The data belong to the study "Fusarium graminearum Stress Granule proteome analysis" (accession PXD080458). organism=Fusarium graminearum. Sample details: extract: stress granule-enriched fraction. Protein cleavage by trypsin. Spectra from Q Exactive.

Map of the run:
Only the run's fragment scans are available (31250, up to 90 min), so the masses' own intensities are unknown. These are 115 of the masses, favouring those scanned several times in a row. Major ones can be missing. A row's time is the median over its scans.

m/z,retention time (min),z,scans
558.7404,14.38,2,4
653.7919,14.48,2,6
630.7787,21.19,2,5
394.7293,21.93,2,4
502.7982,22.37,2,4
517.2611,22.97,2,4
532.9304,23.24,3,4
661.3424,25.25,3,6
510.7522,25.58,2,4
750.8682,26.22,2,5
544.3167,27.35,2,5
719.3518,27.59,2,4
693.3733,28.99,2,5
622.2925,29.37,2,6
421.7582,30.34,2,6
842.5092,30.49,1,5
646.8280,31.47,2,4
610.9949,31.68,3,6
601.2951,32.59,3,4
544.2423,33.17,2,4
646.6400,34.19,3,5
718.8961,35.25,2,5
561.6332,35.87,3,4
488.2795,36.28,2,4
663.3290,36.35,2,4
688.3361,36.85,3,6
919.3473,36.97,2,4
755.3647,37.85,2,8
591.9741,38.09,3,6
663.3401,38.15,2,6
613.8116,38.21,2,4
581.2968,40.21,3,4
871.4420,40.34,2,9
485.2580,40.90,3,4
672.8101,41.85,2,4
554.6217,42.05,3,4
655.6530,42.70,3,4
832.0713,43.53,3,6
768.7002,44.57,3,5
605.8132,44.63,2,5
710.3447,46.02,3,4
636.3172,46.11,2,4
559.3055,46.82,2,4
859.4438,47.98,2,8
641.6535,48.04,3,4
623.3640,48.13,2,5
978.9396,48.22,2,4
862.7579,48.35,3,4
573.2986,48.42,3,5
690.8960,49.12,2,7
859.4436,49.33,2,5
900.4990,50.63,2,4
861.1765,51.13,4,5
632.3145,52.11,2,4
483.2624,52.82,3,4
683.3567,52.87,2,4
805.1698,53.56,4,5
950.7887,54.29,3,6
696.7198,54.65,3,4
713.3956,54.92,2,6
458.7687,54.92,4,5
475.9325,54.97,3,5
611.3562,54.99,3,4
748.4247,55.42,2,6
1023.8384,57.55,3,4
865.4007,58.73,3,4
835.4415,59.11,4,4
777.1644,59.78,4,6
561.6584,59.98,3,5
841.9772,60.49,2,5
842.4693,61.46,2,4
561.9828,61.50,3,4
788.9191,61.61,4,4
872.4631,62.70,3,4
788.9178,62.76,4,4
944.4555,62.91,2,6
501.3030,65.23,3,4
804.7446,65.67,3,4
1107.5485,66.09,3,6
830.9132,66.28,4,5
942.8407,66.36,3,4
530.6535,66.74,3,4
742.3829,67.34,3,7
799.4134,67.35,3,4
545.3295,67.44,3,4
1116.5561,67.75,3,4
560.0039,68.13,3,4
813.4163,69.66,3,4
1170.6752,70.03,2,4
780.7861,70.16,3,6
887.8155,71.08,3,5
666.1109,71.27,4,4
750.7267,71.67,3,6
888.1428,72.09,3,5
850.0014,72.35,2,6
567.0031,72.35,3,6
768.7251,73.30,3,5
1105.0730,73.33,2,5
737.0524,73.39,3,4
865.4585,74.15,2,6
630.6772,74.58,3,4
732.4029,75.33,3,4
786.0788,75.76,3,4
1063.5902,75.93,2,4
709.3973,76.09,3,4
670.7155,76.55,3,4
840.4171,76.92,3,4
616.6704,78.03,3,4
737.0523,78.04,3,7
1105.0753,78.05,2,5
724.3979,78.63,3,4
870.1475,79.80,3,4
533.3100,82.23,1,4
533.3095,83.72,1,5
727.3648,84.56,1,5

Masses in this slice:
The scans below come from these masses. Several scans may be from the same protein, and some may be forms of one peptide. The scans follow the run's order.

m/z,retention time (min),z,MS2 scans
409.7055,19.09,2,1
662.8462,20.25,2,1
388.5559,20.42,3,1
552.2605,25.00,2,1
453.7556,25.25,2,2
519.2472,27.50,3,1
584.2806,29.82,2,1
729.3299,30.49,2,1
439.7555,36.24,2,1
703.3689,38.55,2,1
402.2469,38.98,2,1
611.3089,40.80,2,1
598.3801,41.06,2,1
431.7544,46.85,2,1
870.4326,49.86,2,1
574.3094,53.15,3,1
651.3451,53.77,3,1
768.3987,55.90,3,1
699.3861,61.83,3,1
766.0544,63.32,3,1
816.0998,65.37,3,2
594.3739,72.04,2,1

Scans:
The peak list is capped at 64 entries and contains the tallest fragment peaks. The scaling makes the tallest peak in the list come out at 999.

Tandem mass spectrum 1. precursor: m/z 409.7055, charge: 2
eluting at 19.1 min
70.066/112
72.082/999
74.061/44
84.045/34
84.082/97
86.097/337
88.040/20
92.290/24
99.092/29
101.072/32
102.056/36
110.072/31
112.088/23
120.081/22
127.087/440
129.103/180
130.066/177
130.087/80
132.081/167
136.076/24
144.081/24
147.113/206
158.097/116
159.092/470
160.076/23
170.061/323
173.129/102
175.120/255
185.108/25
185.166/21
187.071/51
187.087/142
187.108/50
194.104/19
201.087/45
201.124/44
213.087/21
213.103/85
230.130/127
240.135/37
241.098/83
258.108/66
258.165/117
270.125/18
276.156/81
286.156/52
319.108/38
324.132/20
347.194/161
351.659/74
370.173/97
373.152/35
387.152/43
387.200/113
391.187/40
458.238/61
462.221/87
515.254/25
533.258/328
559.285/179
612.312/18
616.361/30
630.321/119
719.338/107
Fragment assignments:
147.113 → y1
276.156 → y2
347.194 → y3
462.221 → y4
533.258 → y5
719.338 → y6
286.156 → b2
129.103 → y1-H2O
130.087 → y1-NH3
351.659 → y6-NH3 2+
258.108 → int(ADA)
373.152 → int(WAD)
387.152 → int(ADAE)
72.082 → imm V
84.045 → imm E-H2O
84.082 → imm K-NH3
88.040 → imm D
102.056 → imm E
159.092 → imm W
Peptide call: VWADAEK (98%)

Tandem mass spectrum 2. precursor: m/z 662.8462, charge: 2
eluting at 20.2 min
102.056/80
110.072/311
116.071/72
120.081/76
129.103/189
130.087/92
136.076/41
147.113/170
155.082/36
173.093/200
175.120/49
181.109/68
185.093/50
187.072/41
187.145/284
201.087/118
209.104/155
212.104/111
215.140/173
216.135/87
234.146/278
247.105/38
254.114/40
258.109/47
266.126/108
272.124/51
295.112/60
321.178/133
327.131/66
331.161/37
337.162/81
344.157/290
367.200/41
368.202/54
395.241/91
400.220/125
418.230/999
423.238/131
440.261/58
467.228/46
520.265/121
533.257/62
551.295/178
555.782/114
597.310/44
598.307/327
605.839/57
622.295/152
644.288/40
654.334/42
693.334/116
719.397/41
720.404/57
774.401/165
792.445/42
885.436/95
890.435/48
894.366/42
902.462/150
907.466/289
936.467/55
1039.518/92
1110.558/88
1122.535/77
Fragment assignments:
147.113 → y1
234.146 → y2
321.178 → y3
418.230 → y4
533.257 → y5
331.161 → y6 2+
774.401 → y7
902.462 → y8
1039.518 → y9
520.265 → y9 2+
1110.558 → y10
555.782 → y10 2+
215.140 → b2
423.238 → b4
551.295 → b5
792.445 → b7
907.466 → b8
129.103 → y1-H2O
130.087 → y1-NH3
216.135 → y2-H2O
400.220 → y4-H2O
644.288 → y6-NH3
885.436 → y8-NH3
890.435 → b8-NH3
187.145 → a2
395.241 → a4
654.334 → prec-NH3 2+
181.109 → int(AH-CO)
185.093 → int(PS)
209.104 → int(AH)
254.114 → int(PSS-H2O)
266.126 → int(HQ)
272.124 → int(PSS)
337.162 → int(AHQ)
110.072 → imm H
Peptide call: TLAHQLQDPSSK (99%)

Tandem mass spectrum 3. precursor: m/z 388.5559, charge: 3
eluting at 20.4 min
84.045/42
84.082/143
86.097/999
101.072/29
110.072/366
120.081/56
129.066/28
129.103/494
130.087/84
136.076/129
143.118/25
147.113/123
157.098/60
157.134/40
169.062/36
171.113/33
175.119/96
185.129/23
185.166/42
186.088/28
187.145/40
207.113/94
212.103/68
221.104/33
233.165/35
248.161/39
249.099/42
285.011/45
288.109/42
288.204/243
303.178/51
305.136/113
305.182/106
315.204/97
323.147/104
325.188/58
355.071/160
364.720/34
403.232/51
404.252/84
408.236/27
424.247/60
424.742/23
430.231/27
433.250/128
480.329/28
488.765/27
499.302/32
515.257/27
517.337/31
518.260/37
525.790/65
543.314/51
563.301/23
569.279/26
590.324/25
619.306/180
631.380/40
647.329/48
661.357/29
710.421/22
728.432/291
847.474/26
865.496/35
Fragment assignments:
147.113 → y1
248.161 → y2
305.182 → y3
404.252 → y4
517.337 → y5
631.380 → y6
728.432 → y7
364.720 → y7 2+
865.496 → y8
433.250 → y8 2+
525.790 → y10 2+
171.113 → b2
647.329 → b6
129.103 → y1-H2O
130.087 → y1-NH3
710.421 → y7-H2O
847.474 → y8-H2O
424.247 → y8-H2O 2+
488.765 → y9-NH3 2+
143.118 → a2
157.098 → int(VG)
186.088 → int(GQ)
212.103 → int(PN)
323.147 → int(GQH)
325.188 → int(PNI)
84.045 → imm Q-NH3
84.082 → imm K-NH3
86.097 → imm L/I
101.072 → imm Q
110.072 → imm H
Peptide call: LGQHPNIVGTK (99%)

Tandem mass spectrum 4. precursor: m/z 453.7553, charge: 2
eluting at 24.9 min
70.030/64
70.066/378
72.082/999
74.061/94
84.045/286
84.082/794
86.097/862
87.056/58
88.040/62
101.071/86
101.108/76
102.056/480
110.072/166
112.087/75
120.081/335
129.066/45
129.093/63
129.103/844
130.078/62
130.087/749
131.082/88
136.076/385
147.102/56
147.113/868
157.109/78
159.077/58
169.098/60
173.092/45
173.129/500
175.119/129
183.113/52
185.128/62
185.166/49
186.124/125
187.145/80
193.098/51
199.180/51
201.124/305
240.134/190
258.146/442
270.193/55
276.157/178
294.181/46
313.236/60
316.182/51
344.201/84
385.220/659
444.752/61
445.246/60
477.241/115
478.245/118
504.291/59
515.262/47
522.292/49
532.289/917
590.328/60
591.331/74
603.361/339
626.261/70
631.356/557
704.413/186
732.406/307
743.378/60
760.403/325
Fragment assignments:
147.113 → y1
276.157 → y2
522.292 → y4
270.193 → b2
385.220 → b3
532.289 → b4
631.356 → b5
316.182 → b5 2+
760.403 → b6
129.103 → y1-H2O
130.087 → y1-NH3
258.146 → y2-H2O
515.262 → b4-NH3
743.378 → b6-NH3
504.291 → a4
603.361 → a5
732.406 → a6
444.752 → prec-H2O 2+
445.246 → prec-NH3 2+
72.082 → imm V
84.045 → imm E-H2O
84.082 → imm K-NH3
86.097 → imm L/I
88.040 → imm D
101.108 → imm K
102.056 → imm E
112.087 → imm R-NH3
120.081 → imm F
Peptide call: RIDFVEK (99%)

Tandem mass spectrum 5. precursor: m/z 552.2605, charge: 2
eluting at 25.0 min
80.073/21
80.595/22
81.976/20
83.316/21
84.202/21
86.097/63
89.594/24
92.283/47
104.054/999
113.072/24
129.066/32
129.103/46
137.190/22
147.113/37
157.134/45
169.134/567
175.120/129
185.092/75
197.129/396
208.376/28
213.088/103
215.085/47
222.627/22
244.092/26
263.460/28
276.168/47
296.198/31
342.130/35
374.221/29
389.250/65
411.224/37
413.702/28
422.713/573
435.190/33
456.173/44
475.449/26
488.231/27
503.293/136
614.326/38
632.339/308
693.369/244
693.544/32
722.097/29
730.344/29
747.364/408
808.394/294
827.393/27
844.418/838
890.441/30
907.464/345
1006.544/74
Fragment assignments:
175.120 → y1
276.168 → y2
389.250 → y3
503.293 → y4
632.339 → y5
747.364 → y6
844.418 → y7
422.713 → y7 2+
488.231 → y8 2+
129.066 → b2
614.326 → y5-H2O
730.344 → y6-NH3
827.393 → y7-NH3
413.702 → y7-H2O 2+
185.092 → int(PD-CO)
213.088 → int(PD)
244.092 → int(EN)
342.130 → int(PDE)
456.173 → int(PDEN)
86.097 → imm L/I
104.054 → imm M
Peptide call: AGMPDENITR (99%)

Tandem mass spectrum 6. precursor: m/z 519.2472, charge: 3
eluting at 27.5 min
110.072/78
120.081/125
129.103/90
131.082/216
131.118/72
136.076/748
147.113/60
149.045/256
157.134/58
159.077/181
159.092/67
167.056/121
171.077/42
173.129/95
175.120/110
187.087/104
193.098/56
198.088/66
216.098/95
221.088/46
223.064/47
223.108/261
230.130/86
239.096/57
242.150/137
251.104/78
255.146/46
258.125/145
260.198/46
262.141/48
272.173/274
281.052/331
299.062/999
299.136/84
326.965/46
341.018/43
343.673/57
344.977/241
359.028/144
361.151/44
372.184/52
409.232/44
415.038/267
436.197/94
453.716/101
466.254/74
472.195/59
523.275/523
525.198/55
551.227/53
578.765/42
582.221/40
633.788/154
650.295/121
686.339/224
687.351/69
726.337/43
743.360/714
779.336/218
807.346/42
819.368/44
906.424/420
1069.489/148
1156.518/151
Fragment assignments:
175.120 → y1
272.173 → y2
409.232 → y3
466.254 → y4
523.275 → y5
262.141 → y5 2+
686.339 → y6
343.673 → y6 2+
743.360 → y7
372.184 → y7 2+
906.424 → y8
453.716 → y8 2+
1069.489 → y9
1156.518 → y10
578.765 → y10 2+
159.077 → b2
255.146 → y2-NH3
726.337 → y7-NH3
633.788 → b12-H2O 2+
131.082 → a2
198.088 → int(QS-H2O)
216.098 → int(QS)
223.108 → int(SY-CO)
242.150 → int(IQ)
251.104 → int(SY)
110.072 → imm H
136.076 → imm Y
Peptide call: SAIQSYYGYGGHPR (99%)

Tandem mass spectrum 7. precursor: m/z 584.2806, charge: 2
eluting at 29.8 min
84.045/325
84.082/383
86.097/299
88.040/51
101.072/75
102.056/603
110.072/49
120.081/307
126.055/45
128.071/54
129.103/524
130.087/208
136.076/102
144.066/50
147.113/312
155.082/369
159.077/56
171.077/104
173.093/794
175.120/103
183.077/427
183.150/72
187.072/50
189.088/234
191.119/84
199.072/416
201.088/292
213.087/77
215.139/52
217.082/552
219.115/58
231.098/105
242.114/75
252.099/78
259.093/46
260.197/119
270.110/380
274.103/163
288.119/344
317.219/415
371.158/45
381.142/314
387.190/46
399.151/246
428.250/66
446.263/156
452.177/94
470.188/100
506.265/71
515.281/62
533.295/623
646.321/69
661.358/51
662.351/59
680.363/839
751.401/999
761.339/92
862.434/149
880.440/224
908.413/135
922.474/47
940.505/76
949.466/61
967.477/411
Fragment assignments:
147.113 → y1
260.197 → y2
317.219 → y3
446.263 → y4
533.295 → y5
680.363 → y6
751.401 → y7
880.440 → y8
967.477 → y9
201.088 → b2
288.119 → b3
129.103 → y1-H2O
130.087 → y1-NH3
428.250 → y4-H2O
515.281 → y5-H2O
662.351 → y6-H2O
862.434 → y8-H2O
949.466 → y9-H2O
183.077 → b2-H2O
270.110 → b3-H2O
399.151 → b4-H2O
470.188 → b5-H2O
102.056 → a1
173.093 → a2
159.077 → int(AS)
187.072 → int(EG)
189.088 → int(SE-CO)
191.119 → int(AF-CO)
199.072 → int(SE-H2O)
217.082 → int(SE)
219.115 → int(AF)
274.103 → int(SEG)
387.190 → int(SEGL)
84.045 → imm E-H2O
84.082 → imm K-NH3
86.097 → imm L/I
120.081 → imm F
Peptide call: EASEAFSEGLK (99%)

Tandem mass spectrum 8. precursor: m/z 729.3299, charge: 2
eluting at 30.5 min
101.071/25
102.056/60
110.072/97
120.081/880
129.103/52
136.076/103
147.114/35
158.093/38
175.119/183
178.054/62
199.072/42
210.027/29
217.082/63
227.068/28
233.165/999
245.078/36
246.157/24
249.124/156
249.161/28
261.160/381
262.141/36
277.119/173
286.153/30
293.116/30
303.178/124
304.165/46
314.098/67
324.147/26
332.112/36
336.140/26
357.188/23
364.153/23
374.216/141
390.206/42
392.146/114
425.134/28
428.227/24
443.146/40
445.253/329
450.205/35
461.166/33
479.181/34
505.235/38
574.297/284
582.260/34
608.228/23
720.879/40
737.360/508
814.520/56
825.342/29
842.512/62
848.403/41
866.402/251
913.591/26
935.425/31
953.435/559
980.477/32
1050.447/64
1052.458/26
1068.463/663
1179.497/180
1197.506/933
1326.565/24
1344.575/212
Fragment assignments:
175.119 → y1
246.157 → y2
303.178 → y3
374.216 → y4
445.253 → y5
574.297 → y6
737.360 → y7
866.402 → y8
953.435 → y9
1068.463 → y10
1197.506 → y11
1344.575 → y12
261.160 → b2
390.206 → b3
505.235 → b4
158.093 → y1-NH3
286.153 → y3-NH3
357.188 → y4-NH3
428.227 → y5-NH3
935.425 → y9-H2O
1050.447 → y10-H2O
1179.497 → y11-H2O
1326.565 → y12-H2O
233.165 → a2
199.072 → int(SE-H2O)
217.082 → int(SE)
227.068 → int(ED-H2O)
245.078 → int(ED)
249.124 → int(FE-CO)
277.119 → int(FE)
293.116 → int(EY)
314.098 → int(EDS-H2O)
332.112 → int(EDS)
364.153 → int(YEA)
392.146 → int(FED)
479.181 → int(FEDS)
102.056 → imm E
120.081 → imm F
136.076 → imm Y
Peptide call: IFEDSEYEAAGAR (99%)

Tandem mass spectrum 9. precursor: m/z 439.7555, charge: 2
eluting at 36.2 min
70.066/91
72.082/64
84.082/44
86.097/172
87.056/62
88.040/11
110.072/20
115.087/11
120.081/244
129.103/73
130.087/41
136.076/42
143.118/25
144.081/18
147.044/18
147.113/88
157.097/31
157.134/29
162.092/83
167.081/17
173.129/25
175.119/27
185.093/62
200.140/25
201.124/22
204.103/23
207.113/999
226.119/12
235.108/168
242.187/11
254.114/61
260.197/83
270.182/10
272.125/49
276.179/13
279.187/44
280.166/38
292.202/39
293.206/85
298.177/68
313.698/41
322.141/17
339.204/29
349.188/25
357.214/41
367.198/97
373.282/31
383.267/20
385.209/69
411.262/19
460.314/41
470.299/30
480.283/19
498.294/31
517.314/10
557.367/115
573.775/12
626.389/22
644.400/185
Fragment assignments:
147.113 → y1
260.197 → y2
373.282 → y3
460.314 → y4
557.367 → y5
279.187 → y5 2+
644.400 → y6
235.108 → b2
322.141 → b3
129.103 → y1-H2O
130.087 → y1-NH3
242.187 → y2-H2O
270.182 → y5-H2O 2+
626.389 → y6-H2O
313.698 → y6-H2O 2+
207.113 → a2
157.097 → int(SP-CO)
167.081 → int(SP-H2O)
173.129 → int(SI-CO)
185.093 → int(SP)
201.124 → int(SI)
254.114 → int(SPS-H2O)
272.125 → int(SPS)
280.166 → int(PSI-H2O)
298.177 → int(PSI)
385.209 → int(SPSI)
411.262 → int(PSII)
70.066 → imm P
84.082 → imm K-NH3
86.097 → imm L/I
120.081 → imm F
Peptide call: SFSPSIIK (90%)

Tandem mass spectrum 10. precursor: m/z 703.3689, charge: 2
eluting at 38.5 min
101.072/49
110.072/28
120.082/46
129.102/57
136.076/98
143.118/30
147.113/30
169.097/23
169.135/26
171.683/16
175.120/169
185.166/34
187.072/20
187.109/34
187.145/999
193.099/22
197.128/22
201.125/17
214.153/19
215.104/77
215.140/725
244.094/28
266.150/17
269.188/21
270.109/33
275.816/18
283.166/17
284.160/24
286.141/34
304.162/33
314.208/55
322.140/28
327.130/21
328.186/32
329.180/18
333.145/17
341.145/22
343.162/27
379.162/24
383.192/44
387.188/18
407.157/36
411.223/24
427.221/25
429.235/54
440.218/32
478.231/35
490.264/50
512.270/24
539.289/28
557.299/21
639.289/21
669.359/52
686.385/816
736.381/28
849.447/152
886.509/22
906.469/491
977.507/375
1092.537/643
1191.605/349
Fragment assignments:
175.120 → y1
304.162 → y2
490.264 → y4
686.385 → y6
849.447 → y7
906.469 → y8
977.507 → y9
1092.537 → y10
1191.605 → y11
215.140 → b2
314.208 → b3
429.235 → b4
557.299 → b6
669.359 → y6-NH3
197.128 → b2-H2O
411.223 → b4-H2O
539.289 → b6-H2O
187.145 → a2
169.097 → int(VS-H2O)
187.072 → int(DA)
187.109 → int(VS)
215.104 → int(VD)
244.094 → int(DAG)
266.150 → int(PVS-H2O)
284.160 → int(PVS)
286.141 → int(VDA)
328.186 → int(LVD)
343.162 → int(VDAG)
407.157 → int(DAGY)
512.270 → int(PVSVE)
136.076 → imm Y
Peptide call: TLVDAGYPVSVER (99%)

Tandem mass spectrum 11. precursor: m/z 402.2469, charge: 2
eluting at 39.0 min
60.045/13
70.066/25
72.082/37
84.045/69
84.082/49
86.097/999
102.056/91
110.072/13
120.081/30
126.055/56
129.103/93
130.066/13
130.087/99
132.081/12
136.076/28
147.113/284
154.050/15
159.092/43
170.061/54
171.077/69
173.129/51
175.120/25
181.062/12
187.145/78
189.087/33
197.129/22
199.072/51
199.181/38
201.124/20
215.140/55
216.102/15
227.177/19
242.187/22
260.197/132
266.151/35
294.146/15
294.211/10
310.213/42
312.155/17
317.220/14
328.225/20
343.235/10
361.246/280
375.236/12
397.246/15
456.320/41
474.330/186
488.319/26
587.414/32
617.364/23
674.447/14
Fragment assignments:
147.113 → y1
260.197 → y2
361.246 → y3
474.330 → y4
587.414 → y5
294.211 → y5 2+
674.447 → y6
129.103 → y1-H2O
130.087 → y1-NH3
242.187 → y2-H2O
343.235 → y3-H2O
456.320 → y4-H2O
199.072 → b2-H2O
312.155 → b3-H2O
102.056 → a1
189.087 → a2
173.129 → int(SL-CO)
187.145 → int(LT-CO)
197.129 → int(LT-H2O)
199.181 → int(LL-CO)
201.124 → int(SL)
215.140 → int(LT)
227.177 → int(LL)
310.213 → int(LLT-H2O)
328.225 → int(LLT)
60.045 → imm S
84.045 → imm E-H2O
84.082 → imm K-NH3
86.097 → imm L/I
Peptide call: ESLLTLK (99%)

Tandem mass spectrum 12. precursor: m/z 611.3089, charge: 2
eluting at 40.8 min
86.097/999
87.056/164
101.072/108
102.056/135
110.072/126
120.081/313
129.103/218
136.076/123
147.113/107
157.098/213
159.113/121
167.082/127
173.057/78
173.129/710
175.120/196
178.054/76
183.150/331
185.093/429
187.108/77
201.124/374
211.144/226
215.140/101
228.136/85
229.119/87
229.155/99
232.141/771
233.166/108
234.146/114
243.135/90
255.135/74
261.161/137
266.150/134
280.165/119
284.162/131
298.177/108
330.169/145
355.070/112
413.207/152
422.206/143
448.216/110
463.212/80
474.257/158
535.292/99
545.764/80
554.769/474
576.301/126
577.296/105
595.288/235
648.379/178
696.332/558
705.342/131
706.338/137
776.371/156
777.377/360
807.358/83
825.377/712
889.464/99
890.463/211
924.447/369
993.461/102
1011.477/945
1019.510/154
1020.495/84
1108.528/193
Fragment assignments:
175.120 → y1
232.141 → y2
448.216 → y4
595.288 → y5
696.332 → y6
825.377 → y7
924.447 → y8
1011.477 → y9
1108.528 → y10
554.769 → y10 2+
211.144 → b2
298.177 → b3
807.358 → y7-H2O
993.461 → y9-H2O
545.764 → y10-H2O 2+
280.165 → b3-H2O
183.150 → a2
157.098 → int(PS-CO)
159.113 → int(SV-CO)
167.082 → int(PS-H2O)
173.057 → int(DG)
185.093 → int(PS)
187.108 → int(SV)
201.124 → int(VE-CO)
229.119 → int(VE)
266.150 → int(PSV-H2O)
284.162 → int(PSV)
330.169 → int(VET)
413.207 → int(PSVE)
86.097 → imm L/I
102.056 → imm E
120.081 → imm F
Peptide call: LPSVETFTDGR (99%)

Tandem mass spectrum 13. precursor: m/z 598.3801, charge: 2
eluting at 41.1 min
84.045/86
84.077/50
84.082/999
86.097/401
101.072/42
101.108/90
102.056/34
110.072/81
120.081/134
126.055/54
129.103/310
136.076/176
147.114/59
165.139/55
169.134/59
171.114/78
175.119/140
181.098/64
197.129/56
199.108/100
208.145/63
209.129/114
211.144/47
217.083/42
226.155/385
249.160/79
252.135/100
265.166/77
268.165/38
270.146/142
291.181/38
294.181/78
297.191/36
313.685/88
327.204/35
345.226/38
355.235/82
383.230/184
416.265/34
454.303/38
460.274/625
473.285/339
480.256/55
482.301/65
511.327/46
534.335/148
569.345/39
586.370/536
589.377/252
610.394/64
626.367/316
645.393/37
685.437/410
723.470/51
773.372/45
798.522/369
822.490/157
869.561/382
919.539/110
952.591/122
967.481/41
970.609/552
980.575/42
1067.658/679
Fragment assignments:
175.119 → y1
345.226 → y3
416.265 → y4
473.285 → y5
586.370 → y6
685.437 → y7
798.522 → y8
869.561 → y9
970.609 → y10
1067.658 → y11
534.335 → y11 2+
226.155 → b2
327.204 → b3
511.327 → b5
610.394 → b6
569.345 → y6-NH3
952.591 → y10-H2O
208.145 → b2-H2O
209.129 → b2-NH3
297.191 → b6-NH3 2+
101.108 → a1
589.377 → prec-H2O 2+
171.114 → int(LG)
181.098 → int(PT-H2O)
199.108 → int(PT)
252.135 → int(PTA-H2O)
270.146 → int(PTA)
355.235 → int(LGAL)
383.230 → int(PTAL)
482.301 → int(PTALV)
84.082 → imm K-NH3
86.097 → imm L/I
Peptide call: KPTALVLGALGR (99%)

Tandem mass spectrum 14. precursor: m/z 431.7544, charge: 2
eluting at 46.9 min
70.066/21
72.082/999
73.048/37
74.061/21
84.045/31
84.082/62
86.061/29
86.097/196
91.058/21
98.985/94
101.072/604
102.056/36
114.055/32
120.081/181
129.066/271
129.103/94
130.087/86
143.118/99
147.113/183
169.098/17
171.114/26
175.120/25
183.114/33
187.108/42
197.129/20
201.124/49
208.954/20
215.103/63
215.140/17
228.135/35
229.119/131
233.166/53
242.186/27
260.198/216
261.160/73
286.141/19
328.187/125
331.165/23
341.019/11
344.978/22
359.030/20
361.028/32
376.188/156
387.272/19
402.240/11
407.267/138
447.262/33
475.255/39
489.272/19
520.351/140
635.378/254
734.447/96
Fragment assignments:
147.113 → y1
260.198 → y2
407.267 → y3
520.351 → y4
635.378 → y5
734.447 → y6
129.066 → b2
228.135 → b3
129.103 → y1-H2O
130.087 → y1-NH3
242.186 → y2-H2O
101.072 → a2
143.118 → int(AV-CO)
171.114 → int(AV)
187.108 → int(VD-CO)
201.124 → int(DL-CO)
215.103 → int(VD)
229.119 → int(DL)
233.166 → int(LF-CO)
261.160 → int(LF)
286.141 → int(AVD)
328.187 → int(VDL)
376.188 → int(DLF)
475.255 → int(VDLF)
489.272 → int(DLFL)
72.082 → imm V
84.082 → imm K-NH3
86.097 → imm L/I
120.081 → imm F
Peptide call: GAVDLFLK (99%)

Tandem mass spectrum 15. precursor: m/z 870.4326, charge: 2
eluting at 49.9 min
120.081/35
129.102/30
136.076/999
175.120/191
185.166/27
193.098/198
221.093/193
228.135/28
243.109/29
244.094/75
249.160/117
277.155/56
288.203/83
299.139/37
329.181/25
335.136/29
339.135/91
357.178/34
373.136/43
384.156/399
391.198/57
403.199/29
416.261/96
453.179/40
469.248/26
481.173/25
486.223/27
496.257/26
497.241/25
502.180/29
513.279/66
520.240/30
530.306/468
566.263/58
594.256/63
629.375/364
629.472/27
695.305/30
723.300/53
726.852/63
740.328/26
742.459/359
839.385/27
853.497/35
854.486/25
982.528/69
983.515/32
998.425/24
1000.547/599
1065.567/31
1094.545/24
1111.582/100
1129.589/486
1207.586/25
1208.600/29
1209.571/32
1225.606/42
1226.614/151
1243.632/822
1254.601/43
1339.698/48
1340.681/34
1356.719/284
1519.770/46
Fragment assignments:
175.120 → y1
288.203 → y2
416.261 → y3
530.306 → y4
629.375 → y5
742.459 → y6
1000.547 → y8
1129.589 → y9
1243.632 → y10
1356.719 → y11
1519.770 → y12
221.093 → b2
384.156 → b3
497.241 → b4
740.328 → b6
513.279 → y4-NH3
853.497 → y7-H2O
982.528 → y8-H2O
983.515 → y8-NH3
1111.582 → y9-H2O
1226.614 → y10-NH3
1339.698 → y11-NH3
594.256 → b5-NH3
723.300 → b6-NH3
193.098 → a2
469.248 → a4
228.135 → int(LN)
243.109 → int(NQ)
244.094 → int(NE)
249.160 → int(YL-CO)
277.155 → int(YL)
357.178 → int(LNE)
373.136 → int(NEE)
391.198 → int(YLN)
486.223 → int(LNEE)
502.180 → int(NEEE)
520.240 → int(YLNE)
136.076 → imm Y
Peptide call: GYYLNEEELVNQIR (99%)

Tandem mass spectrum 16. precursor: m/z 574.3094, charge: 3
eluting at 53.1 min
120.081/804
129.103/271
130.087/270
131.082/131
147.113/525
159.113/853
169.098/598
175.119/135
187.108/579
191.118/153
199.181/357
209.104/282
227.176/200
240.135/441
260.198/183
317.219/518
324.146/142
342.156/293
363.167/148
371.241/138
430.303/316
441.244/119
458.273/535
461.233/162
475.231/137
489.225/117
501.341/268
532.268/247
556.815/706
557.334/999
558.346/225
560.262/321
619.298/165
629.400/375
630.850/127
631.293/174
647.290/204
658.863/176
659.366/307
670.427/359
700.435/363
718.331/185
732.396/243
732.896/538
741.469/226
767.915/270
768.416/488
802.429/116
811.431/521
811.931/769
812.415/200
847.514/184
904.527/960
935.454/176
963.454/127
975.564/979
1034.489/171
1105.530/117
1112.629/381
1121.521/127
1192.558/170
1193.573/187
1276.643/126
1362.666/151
Fragment assignments:
147.113 → y1
260.198 → y2
317.219 → y3
159.113 → y3 2+
430.303 → y4
501.341 → y5
629.400 → y7
700.435 → y8
847.514 → y9
904.527 → y10
975.564 → y11
1112.629 → y12
556.815 → y12 2+
658.863 → y14 2+
732.396 → y15 2+
767.915 → y16 2+
811.431 → y17 2+
187.108 → b2
129.103 → y1-H2O
130.087 → y1-NH3
802.429 → y17-H2O 2+
169.098 → b2-H2O
240.135 → b3-H2O
209.104 → int(HA)
342.156 → int(GFH)
363.167 → int(SAFG)
489.225 → int(FGFH)
120.081 → imm F
768.416 → y16 2+ iso1
811.931 → y17 2+ iso1
Peptide call: VSAFGFHAGFAGAALGIK (99%)

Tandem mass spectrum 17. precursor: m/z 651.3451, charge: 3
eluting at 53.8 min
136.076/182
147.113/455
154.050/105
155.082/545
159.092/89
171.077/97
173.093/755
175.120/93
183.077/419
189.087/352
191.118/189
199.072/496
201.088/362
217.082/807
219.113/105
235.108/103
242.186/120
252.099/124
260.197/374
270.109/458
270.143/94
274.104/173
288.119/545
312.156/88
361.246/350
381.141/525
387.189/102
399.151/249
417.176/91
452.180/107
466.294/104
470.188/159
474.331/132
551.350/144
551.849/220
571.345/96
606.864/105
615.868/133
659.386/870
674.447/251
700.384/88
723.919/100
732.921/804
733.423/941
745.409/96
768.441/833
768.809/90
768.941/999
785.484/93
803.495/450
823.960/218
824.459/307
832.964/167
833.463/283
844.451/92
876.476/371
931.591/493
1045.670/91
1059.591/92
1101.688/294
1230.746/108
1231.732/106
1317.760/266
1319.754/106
Relative to scan 7, the neutral mass is about 784.47 Da heavier. The peaks in common include scan 7's b2, b3, y1 and y2. Shifted by that mass: that scan's y3 to 1101.688 (y10 here), y4 to 1230.746 (y11 here), y5 to 1317.760 (y12 here).
Fragment assignments:
147.113 → y1
260.197 → y2
361.246 → y3
474.331 → y4
674.447 → y6
803.495 → y7
931.591 → y8
466.294 → y8 2+
1101.688 → y10
551.350 → y10 2+
1230.746 → y11
615.868 → y11 2+
1317.760 → y12
659.386 → y12 2+
732.921 → y13 2+
768.441 → y14 2+
832.964 → y15 2+
876.476 → y16 2+
201.088 → b2
288.119 → b3
242.186 → y2-H2O
785.484 → y7-H2O
606.864 → y11-H2O 2+
723.919 → y13-H2O 2+
823.960 → y15-H2O 2+
824.459 → y15-NH3 2+
183.077 → b2-H2O
270.109 → b3-H2O
399.151 → b4-H2O
470.188 → b5-H2O
173.093 → a2
189.087 → int(SE-CO)
191.118 → int(AF-CO)
199.072 → int(SE-H2O)
217.082 → int(SE)
219.113 → int(AF)
235.108 → int(FS)
274.104 → int(SEG)
387.189 → int(SEGL)
733.423 → y13 2+ iso1
768.941 → y14 2+ iso1
833.463 → y15 2+ iso1
Peptide call: EASEAFSEGLKESLLTLK (99%)

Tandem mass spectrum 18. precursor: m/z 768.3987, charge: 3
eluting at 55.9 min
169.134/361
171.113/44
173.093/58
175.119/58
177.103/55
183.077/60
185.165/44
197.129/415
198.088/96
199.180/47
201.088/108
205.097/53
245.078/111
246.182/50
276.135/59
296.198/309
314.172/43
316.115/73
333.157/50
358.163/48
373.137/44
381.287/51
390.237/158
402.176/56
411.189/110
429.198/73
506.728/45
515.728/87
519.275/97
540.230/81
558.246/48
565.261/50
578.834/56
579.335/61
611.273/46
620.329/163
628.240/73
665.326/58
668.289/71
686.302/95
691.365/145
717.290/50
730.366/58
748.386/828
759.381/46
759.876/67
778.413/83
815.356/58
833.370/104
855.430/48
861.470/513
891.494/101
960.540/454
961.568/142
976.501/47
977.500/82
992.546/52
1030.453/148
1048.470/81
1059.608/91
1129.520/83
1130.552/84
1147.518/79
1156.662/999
Fragment assignments:
246.182 → y2
390.237 → y4
519.275 → y5
620.329 → y6
691.365 → y7
748.386 → y8
861.470 → y9
960.540 → y10
1059.608 → y11
1156.662 → y12
578.834 → y12 2+
201.088 → b2
314.172 → b3
429.198 → b4
558.246 → b5
686.302 → b7
833.370 → b8
1048.470 → b10
183.077 → b2-H2O
411.189 → b4-H2O
540.230 → b5-H2O
611.273 → b6-H2O
668.289 → b7-H2O
815.356 → b8-H2O
1030.453 → b10-H2O
1129.520 → b11-H2O
173.093 → a2
169.134 → int(VP-CO)
171.113 → int(LG)
177.103 → int(GF-CO)
197.129 → int(VP)
205.097 → int(GF)
245.078 → int(DE)
276.135 → int(FQ)
296.198 → int(VPV)
316.115 → int(DEA)
333.157 → int(GFQ)
358.163 → int(LDE)
373.137 → int(DEAG)
579.335 → y12 2+ iso1
Peptide call: EALDEAGFQSVPVVLGATEGSVK (99%)

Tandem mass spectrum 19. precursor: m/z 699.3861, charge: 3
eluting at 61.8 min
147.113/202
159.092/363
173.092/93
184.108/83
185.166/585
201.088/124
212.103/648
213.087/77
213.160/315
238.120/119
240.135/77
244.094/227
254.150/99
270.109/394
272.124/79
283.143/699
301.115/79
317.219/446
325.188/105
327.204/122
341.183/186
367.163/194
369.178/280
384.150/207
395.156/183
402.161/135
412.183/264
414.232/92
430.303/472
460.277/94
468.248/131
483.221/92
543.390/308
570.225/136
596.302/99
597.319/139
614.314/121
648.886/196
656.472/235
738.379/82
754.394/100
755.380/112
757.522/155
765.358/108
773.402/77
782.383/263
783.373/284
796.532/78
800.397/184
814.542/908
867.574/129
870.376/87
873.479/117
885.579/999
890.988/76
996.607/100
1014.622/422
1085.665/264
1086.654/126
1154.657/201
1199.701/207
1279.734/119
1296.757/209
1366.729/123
Fragment assignments:
147.113 → y1
317.219 → y3
430.303 → y4
543.390 → y5
656.472 → y6
757.522 → y7
814.542 → y8
885.579 → y9
1014.622 → y10
1085.665 → y11
1199.701 → y12
1296.757 → y13
648.886 → y13 2+
213.160 → b2
327.204 → b3
614.314 → b6
800.397 → b7
796.532 → y8-H2O
867.574 → y9-H2O
996.607 → y10-H2O
1279.734 → y13-NH3
596.302 → b6-H2O
782.383 → b7-H2O
783.373 → b7-NH3
185.166 → a2
173.092 → int(AE-CO)
184.108 → int(PN-CO)
201.088 → int(AE)
212.103 → int(PN)
244.094 → int(NE)
272.124 → int(AEA)
283.143 → int(PNA)
301.115 → int(NEG)
402.161 → int(NEGT)
412.183 → int(PNAE)
483.221 → int(PNAEA)
159.092 → imm W
Peptide call: LVNEGTWPNAEAGTLILGLK (99%)

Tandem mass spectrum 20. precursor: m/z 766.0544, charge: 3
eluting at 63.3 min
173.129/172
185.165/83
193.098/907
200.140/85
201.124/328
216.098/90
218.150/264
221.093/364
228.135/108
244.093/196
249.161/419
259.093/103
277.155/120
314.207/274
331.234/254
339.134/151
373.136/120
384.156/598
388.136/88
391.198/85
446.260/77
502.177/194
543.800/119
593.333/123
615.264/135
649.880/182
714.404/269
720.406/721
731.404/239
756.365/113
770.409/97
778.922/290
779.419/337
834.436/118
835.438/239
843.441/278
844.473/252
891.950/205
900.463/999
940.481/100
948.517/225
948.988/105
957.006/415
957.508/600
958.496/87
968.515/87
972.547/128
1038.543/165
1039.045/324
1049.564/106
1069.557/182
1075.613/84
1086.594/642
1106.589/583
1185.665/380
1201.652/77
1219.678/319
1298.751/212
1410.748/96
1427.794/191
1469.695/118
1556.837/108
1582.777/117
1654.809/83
Against scan 15, this peptide measures about 556.29 Da heavier. Recurring here: that scan's b2 and b3. Shifted by that mass: that scan's y1 to 731.404 (y6 here), y3 to 972.547 (y8 here), y4 to 1086.594 (y9 here), y5 to 1185.665 (y10 here), y6 to 1298.751 (y11 here).
Fragment assignments:
218.150 → y2
331.234 → y3
446.260 → y4
731.404 → y6
972.547 → y8
1086.594 → y9
543.800 → y9 2+
1185.665 → y10
593.333 → y10 2+
1298.751 → y11
649.880 → y11 2+
1427.794 → y12
714.404 → y12 2+
1556.837 → y13
778.922 → y13 2+
843.441 → y14 2+
900.463 → y15 2+
957.006 → y16 2+
1038.543 → y17 2+
221.093 → b2
384.156 → b3
200.140 → y2-H2O
201.124 → y2-NH3
314.207 → y3-NH3
1069.557 → y9-NH3
1410.748 → y12-NH3
770.409 → y13-NH3 2+
834.436 → y14-H2O 2+
891.950 → y15-NH3 2+
193.098 → a2
216.098 → int(NE-CO)
228.135 → int(LN)
244.093 → int(NE)
249.161 → int(YL-CO)
259.093 → int(EE)
277.155 → int(YL)
373.136 → int(NEE)
388.136 → int(EEE)
391.198 → int(YLN)
502.177 → int(NEEE)
779.419 → y13 2+ iso1
957.508 → y16 2+ iso1
1039.045 → y17 2+ iso1
Peptide call: GYYLNEEELVNQIREDLAK (99%)
Likely co-fragmented peptide: SLILGTLDPTFSLR, 2+, precursor 766.94. Ions: y6 720.406, y7 835.438, y8 948.517, y9 1049.564, y10 1106.589, y11 1219.678

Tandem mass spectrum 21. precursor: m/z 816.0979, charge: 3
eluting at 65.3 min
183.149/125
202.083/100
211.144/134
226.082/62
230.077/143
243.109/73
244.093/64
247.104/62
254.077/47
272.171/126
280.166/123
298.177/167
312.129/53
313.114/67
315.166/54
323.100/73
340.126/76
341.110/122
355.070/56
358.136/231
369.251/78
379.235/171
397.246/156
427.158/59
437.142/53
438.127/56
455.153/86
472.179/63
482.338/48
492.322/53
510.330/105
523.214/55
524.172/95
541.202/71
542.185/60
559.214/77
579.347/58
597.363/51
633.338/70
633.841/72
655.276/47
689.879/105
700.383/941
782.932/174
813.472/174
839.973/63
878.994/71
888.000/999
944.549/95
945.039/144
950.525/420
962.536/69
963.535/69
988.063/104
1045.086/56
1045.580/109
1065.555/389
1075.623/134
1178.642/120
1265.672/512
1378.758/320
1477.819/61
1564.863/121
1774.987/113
Fragment assignments:
272.171 → y2
700.383 → y6
813.472 → y7
950.525 → y8
1065.555 → y9
1178.642 → y10
1265.672 → y11
633.338 → y11 2+
1378.758 → y12
689.879 → y12 2+
1477.819 → y13
1564.863 → y14
782.932 → y14 2+
1774.987 → y16
888.000 → y16 2+
944.549 → y17 2+
988.063 → y18 2+
1045.086 → y19 2+
230.077 → b2
358.136 → b3
472.179 → b4
559.214 → b5
878.994 → y16-H2O 2+
340.126 → b3-H2O
341.110 → b3-NH3
455.153 → b4-NH3
541.202 → b5-H2O
542.185 → b5-NH3
655.276 → b6-NH3
202.083 → a2
183.149 → int(LP-CO)
211.144 → int(LP)
243.109 → int(QN)
244.093 → int(DQ)
280.166 → int(SLP-H2O)
298.177 → int(SLP)
315.166 → int(NSL)
397.246 → int(PLSV)
510.330 → int(PLSVI)
597.363 → int(PLSVIS)
633.841 → y11 2+ iso1
1045.580 → y19 2+ iso1
Peptide call: NDQNSLPLSVISIDHLPSMLPR (99%)

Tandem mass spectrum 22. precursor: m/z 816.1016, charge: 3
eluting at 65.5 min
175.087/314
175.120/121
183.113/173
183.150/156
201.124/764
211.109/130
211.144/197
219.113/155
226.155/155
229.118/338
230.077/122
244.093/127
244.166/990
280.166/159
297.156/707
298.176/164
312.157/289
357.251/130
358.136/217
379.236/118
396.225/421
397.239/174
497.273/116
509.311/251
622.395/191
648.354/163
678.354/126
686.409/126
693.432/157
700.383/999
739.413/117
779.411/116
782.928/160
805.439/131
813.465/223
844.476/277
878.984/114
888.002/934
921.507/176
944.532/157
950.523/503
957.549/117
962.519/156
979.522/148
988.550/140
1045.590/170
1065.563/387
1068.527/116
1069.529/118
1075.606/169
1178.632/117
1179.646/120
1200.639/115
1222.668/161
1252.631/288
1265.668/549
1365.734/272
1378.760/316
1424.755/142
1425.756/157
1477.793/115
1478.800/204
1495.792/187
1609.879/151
The same precursor as scan 21 and at about the same time. Shared peaks include scan 21's y9, y10, y11, y12, y13, y14 2+, y16 2+ and y17 2+.
Fragment assignments:
175.120 → y1
700.383 → y6
813.465 → y7
950.523 → y8
1065.563 → y9
1178.632 → y10
1265.668 → y11
1378.760 → y12
1477.793 → y13
739.413 → y13 2+
782.928 → y14 2+
888.002 → y16 2+
944.532 → y17 2+
230.077 → b2
358.136 → b3
1068.527 → b10
878.984 → y16-H2O 2+
280.166 → int(SLP-H2O)
298.176 → int(SLP)
1069.529 → b10 iso1
1179.646 → y10 iso1
1478.800 → y13 iso1
Peptide call: NDQNSLPLSVISIDHLPSMLPR (90%)

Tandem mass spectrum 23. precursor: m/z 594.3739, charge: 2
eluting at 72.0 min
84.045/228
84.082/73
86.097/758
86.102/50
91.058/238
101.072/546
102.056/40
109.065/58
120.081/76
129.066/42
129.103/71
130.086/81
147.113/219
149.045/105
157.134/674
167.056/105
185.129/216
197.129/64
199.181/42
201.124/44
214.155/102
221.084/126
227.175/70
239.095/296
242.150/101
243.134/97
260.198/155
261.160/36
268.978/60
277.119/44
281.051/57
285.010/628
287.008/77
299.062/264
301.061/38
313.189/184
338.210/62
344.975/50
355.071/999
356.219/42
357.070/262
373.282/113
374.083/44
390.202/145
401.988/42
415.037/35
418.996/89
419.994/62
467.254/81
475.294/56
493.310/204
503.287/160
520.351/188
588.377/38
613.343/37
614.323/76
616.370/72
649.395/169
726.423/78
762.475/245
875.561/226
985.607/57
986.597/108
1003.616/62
Fragment assignments:
147.113 → y1
260.198 → y2
373.282 → y3
520.351 → y4
649.395 → y5
762.475 → y6
875.561 → y7
1003.616 → y8
185.129 → b2
313.189 → b3
129.103 → y1-H2O
130.086 → y1-NH3
985.607 → y8-H2O
986.597 → y8-NH3
493.310 → y8-H2O 2+
157.134 → a2
338.210 → int(LLE-H2O)
356.219 → int(LLE)
390.202 → int(LEF)
503.287 → int(LLEF)
84.045 → imm E-H2O
84.082 → imm K-NH3
86.097 → imm L/I
101.072 → imm Q
102.056 → imm E
120.081 → imm F
Peptide call: ALQLLEFLIK (99%)

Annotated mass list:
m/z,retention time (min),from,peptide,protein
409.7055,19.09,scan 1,VWADAEK,"Saccharopine dehydrogenase [NAD(+), L-lysine-forming] (A0A2H3H402)"
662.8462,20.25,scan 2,TLAHQLQDPSSK,"Saccharopine dehydrogenase [NAD(+), L-lysine-forming] (A0A2H3H402)"
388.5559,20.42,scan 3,LGQHPNIVGTK,L-threo-3-deoxy-hexylosonate aldolase (A0A2H3HNX5)
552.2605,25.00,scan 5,AGMPDENITR,"Saccharopine dehydrogenase [NAD(+), L-lysine-forming] (A0A2H3H402)"
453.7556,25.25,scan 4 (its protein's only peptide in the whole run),RIDFVEK,Uncharacterized protein (A0A8H3JTX1) (rests on one peptide)
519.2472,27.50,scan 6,SAIQSYYGYGGHPR,L-threo-3-deoxy-hexylosonate aldolase (A0A2H3HNX5)
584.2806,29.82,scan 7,EASEAFSEGLK,"Saccharopine dehydrogenase [NAD(+), L-lysine-forming] (A0A2H3H402)"
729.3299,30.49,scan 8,IFEDSEYEAAGAR,"Saccharopine dehydrogenase [NAD(+), L-lysine-forming] (A0A2H3H402)"
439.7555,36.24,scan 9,SFSPSIIK,"Saccharopine dehydrogenase [NAD(+), L-lysine-forming] (A0A2H3H402)"
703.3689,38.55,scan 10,TLVDAGYPVSVER,"Saccharopine dehydrogenase [NAD(+), L-lysine-forming] (A0A2H3H402)"
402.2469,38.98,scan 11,ESLLTLK,"Saccharopine dehydrogenase [NAD(+), L-lysine-forming] (A0A2H3H402)"
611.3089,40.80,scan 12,LPSVETFTDGR,"Saccharopine dehydrogenase [NAD(+), L-lysine-forming] (A0A2H3H402)"
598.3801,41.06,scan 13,KPTALVLGALGR,"Saccharopine dehydrogenase [NAD(+), L-lysine-forming] (A0A2H3H402)"
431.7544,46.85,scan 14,GAVDLFLK,"Saccharopine dehydrogenase [NAD(+), L-lysine-forming] (A0A2H3H402)"
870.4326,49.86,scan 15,GYYLNEEELVNQIR,"Saccharopine dehydrogenase [NAD(+), L-lysine-forming] (A0A2H3H402)"
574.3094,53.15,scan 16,VSAFGFHAGFAGAALGIK,"Saccharopine dehydrogenase [NAD(+), L-lysine-forming] (A0A2H3H402)"
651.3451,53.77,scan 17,EASEAFSEGLKESLLTLK,"Saccharopine dehydrogenase [NAD(+), L-lysine-forming] (A0A2H3H402)"
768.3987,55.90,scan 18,EALDEAGFQSVPVVLGATEGSVK,L-threo-3-deoxy-hexylosonate aldolase (A0A2H3HNX5)
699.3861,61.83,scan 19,LVNEGTWPNAEAGTLILGLK,"Saccharopine dehydrogenase [NAD(+), L-lysine-forming] (A0A2H3H402)"
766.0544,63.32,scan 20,GYYLNEEELVNQIREDLAK,"Saccharopine dehydrogenase [NAD(+), L-lysine-forming] (A0A2H3H402)"
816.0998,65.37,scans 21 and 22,NDQNSLPLSVISIDHLPSMLPR,"Saccharopine dehydrogenase [NAD(+), L-lysine-forming] (A0A2H3H402)"
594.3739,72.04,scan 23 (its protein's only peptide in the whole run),ALQLLEFLIK,ENTH domain-containing protein (A0A2H3HQ92) (rests on one peptide)

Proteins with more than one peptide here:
- Scans 1, 2, 5, 7, 8, 9, 10, 11, 12, 13, 14, 15, 16, 17, 19, 20, 21 and 22: 17 peptides of Saccharopine dehydrogenase [NAD(+), L-lysine-forming] (FUG_LOCUS562304, A0A2H3H402, Gibberella zeae). These scans cover residues 20-40, 50-82, 136-195, 203-214, 218-235, 320-359 and 366-372 of its 390 residues.
- Scans 3, 6 and 18: 3 peptides of L-threo-3-deoxy-hexylosonate aldolase (FUG_LOCUS89393, A0A2H3HNX5, Gibberella zeae). These scans cover residues 86-108, 179-189 and 289-302 of its 330 residues.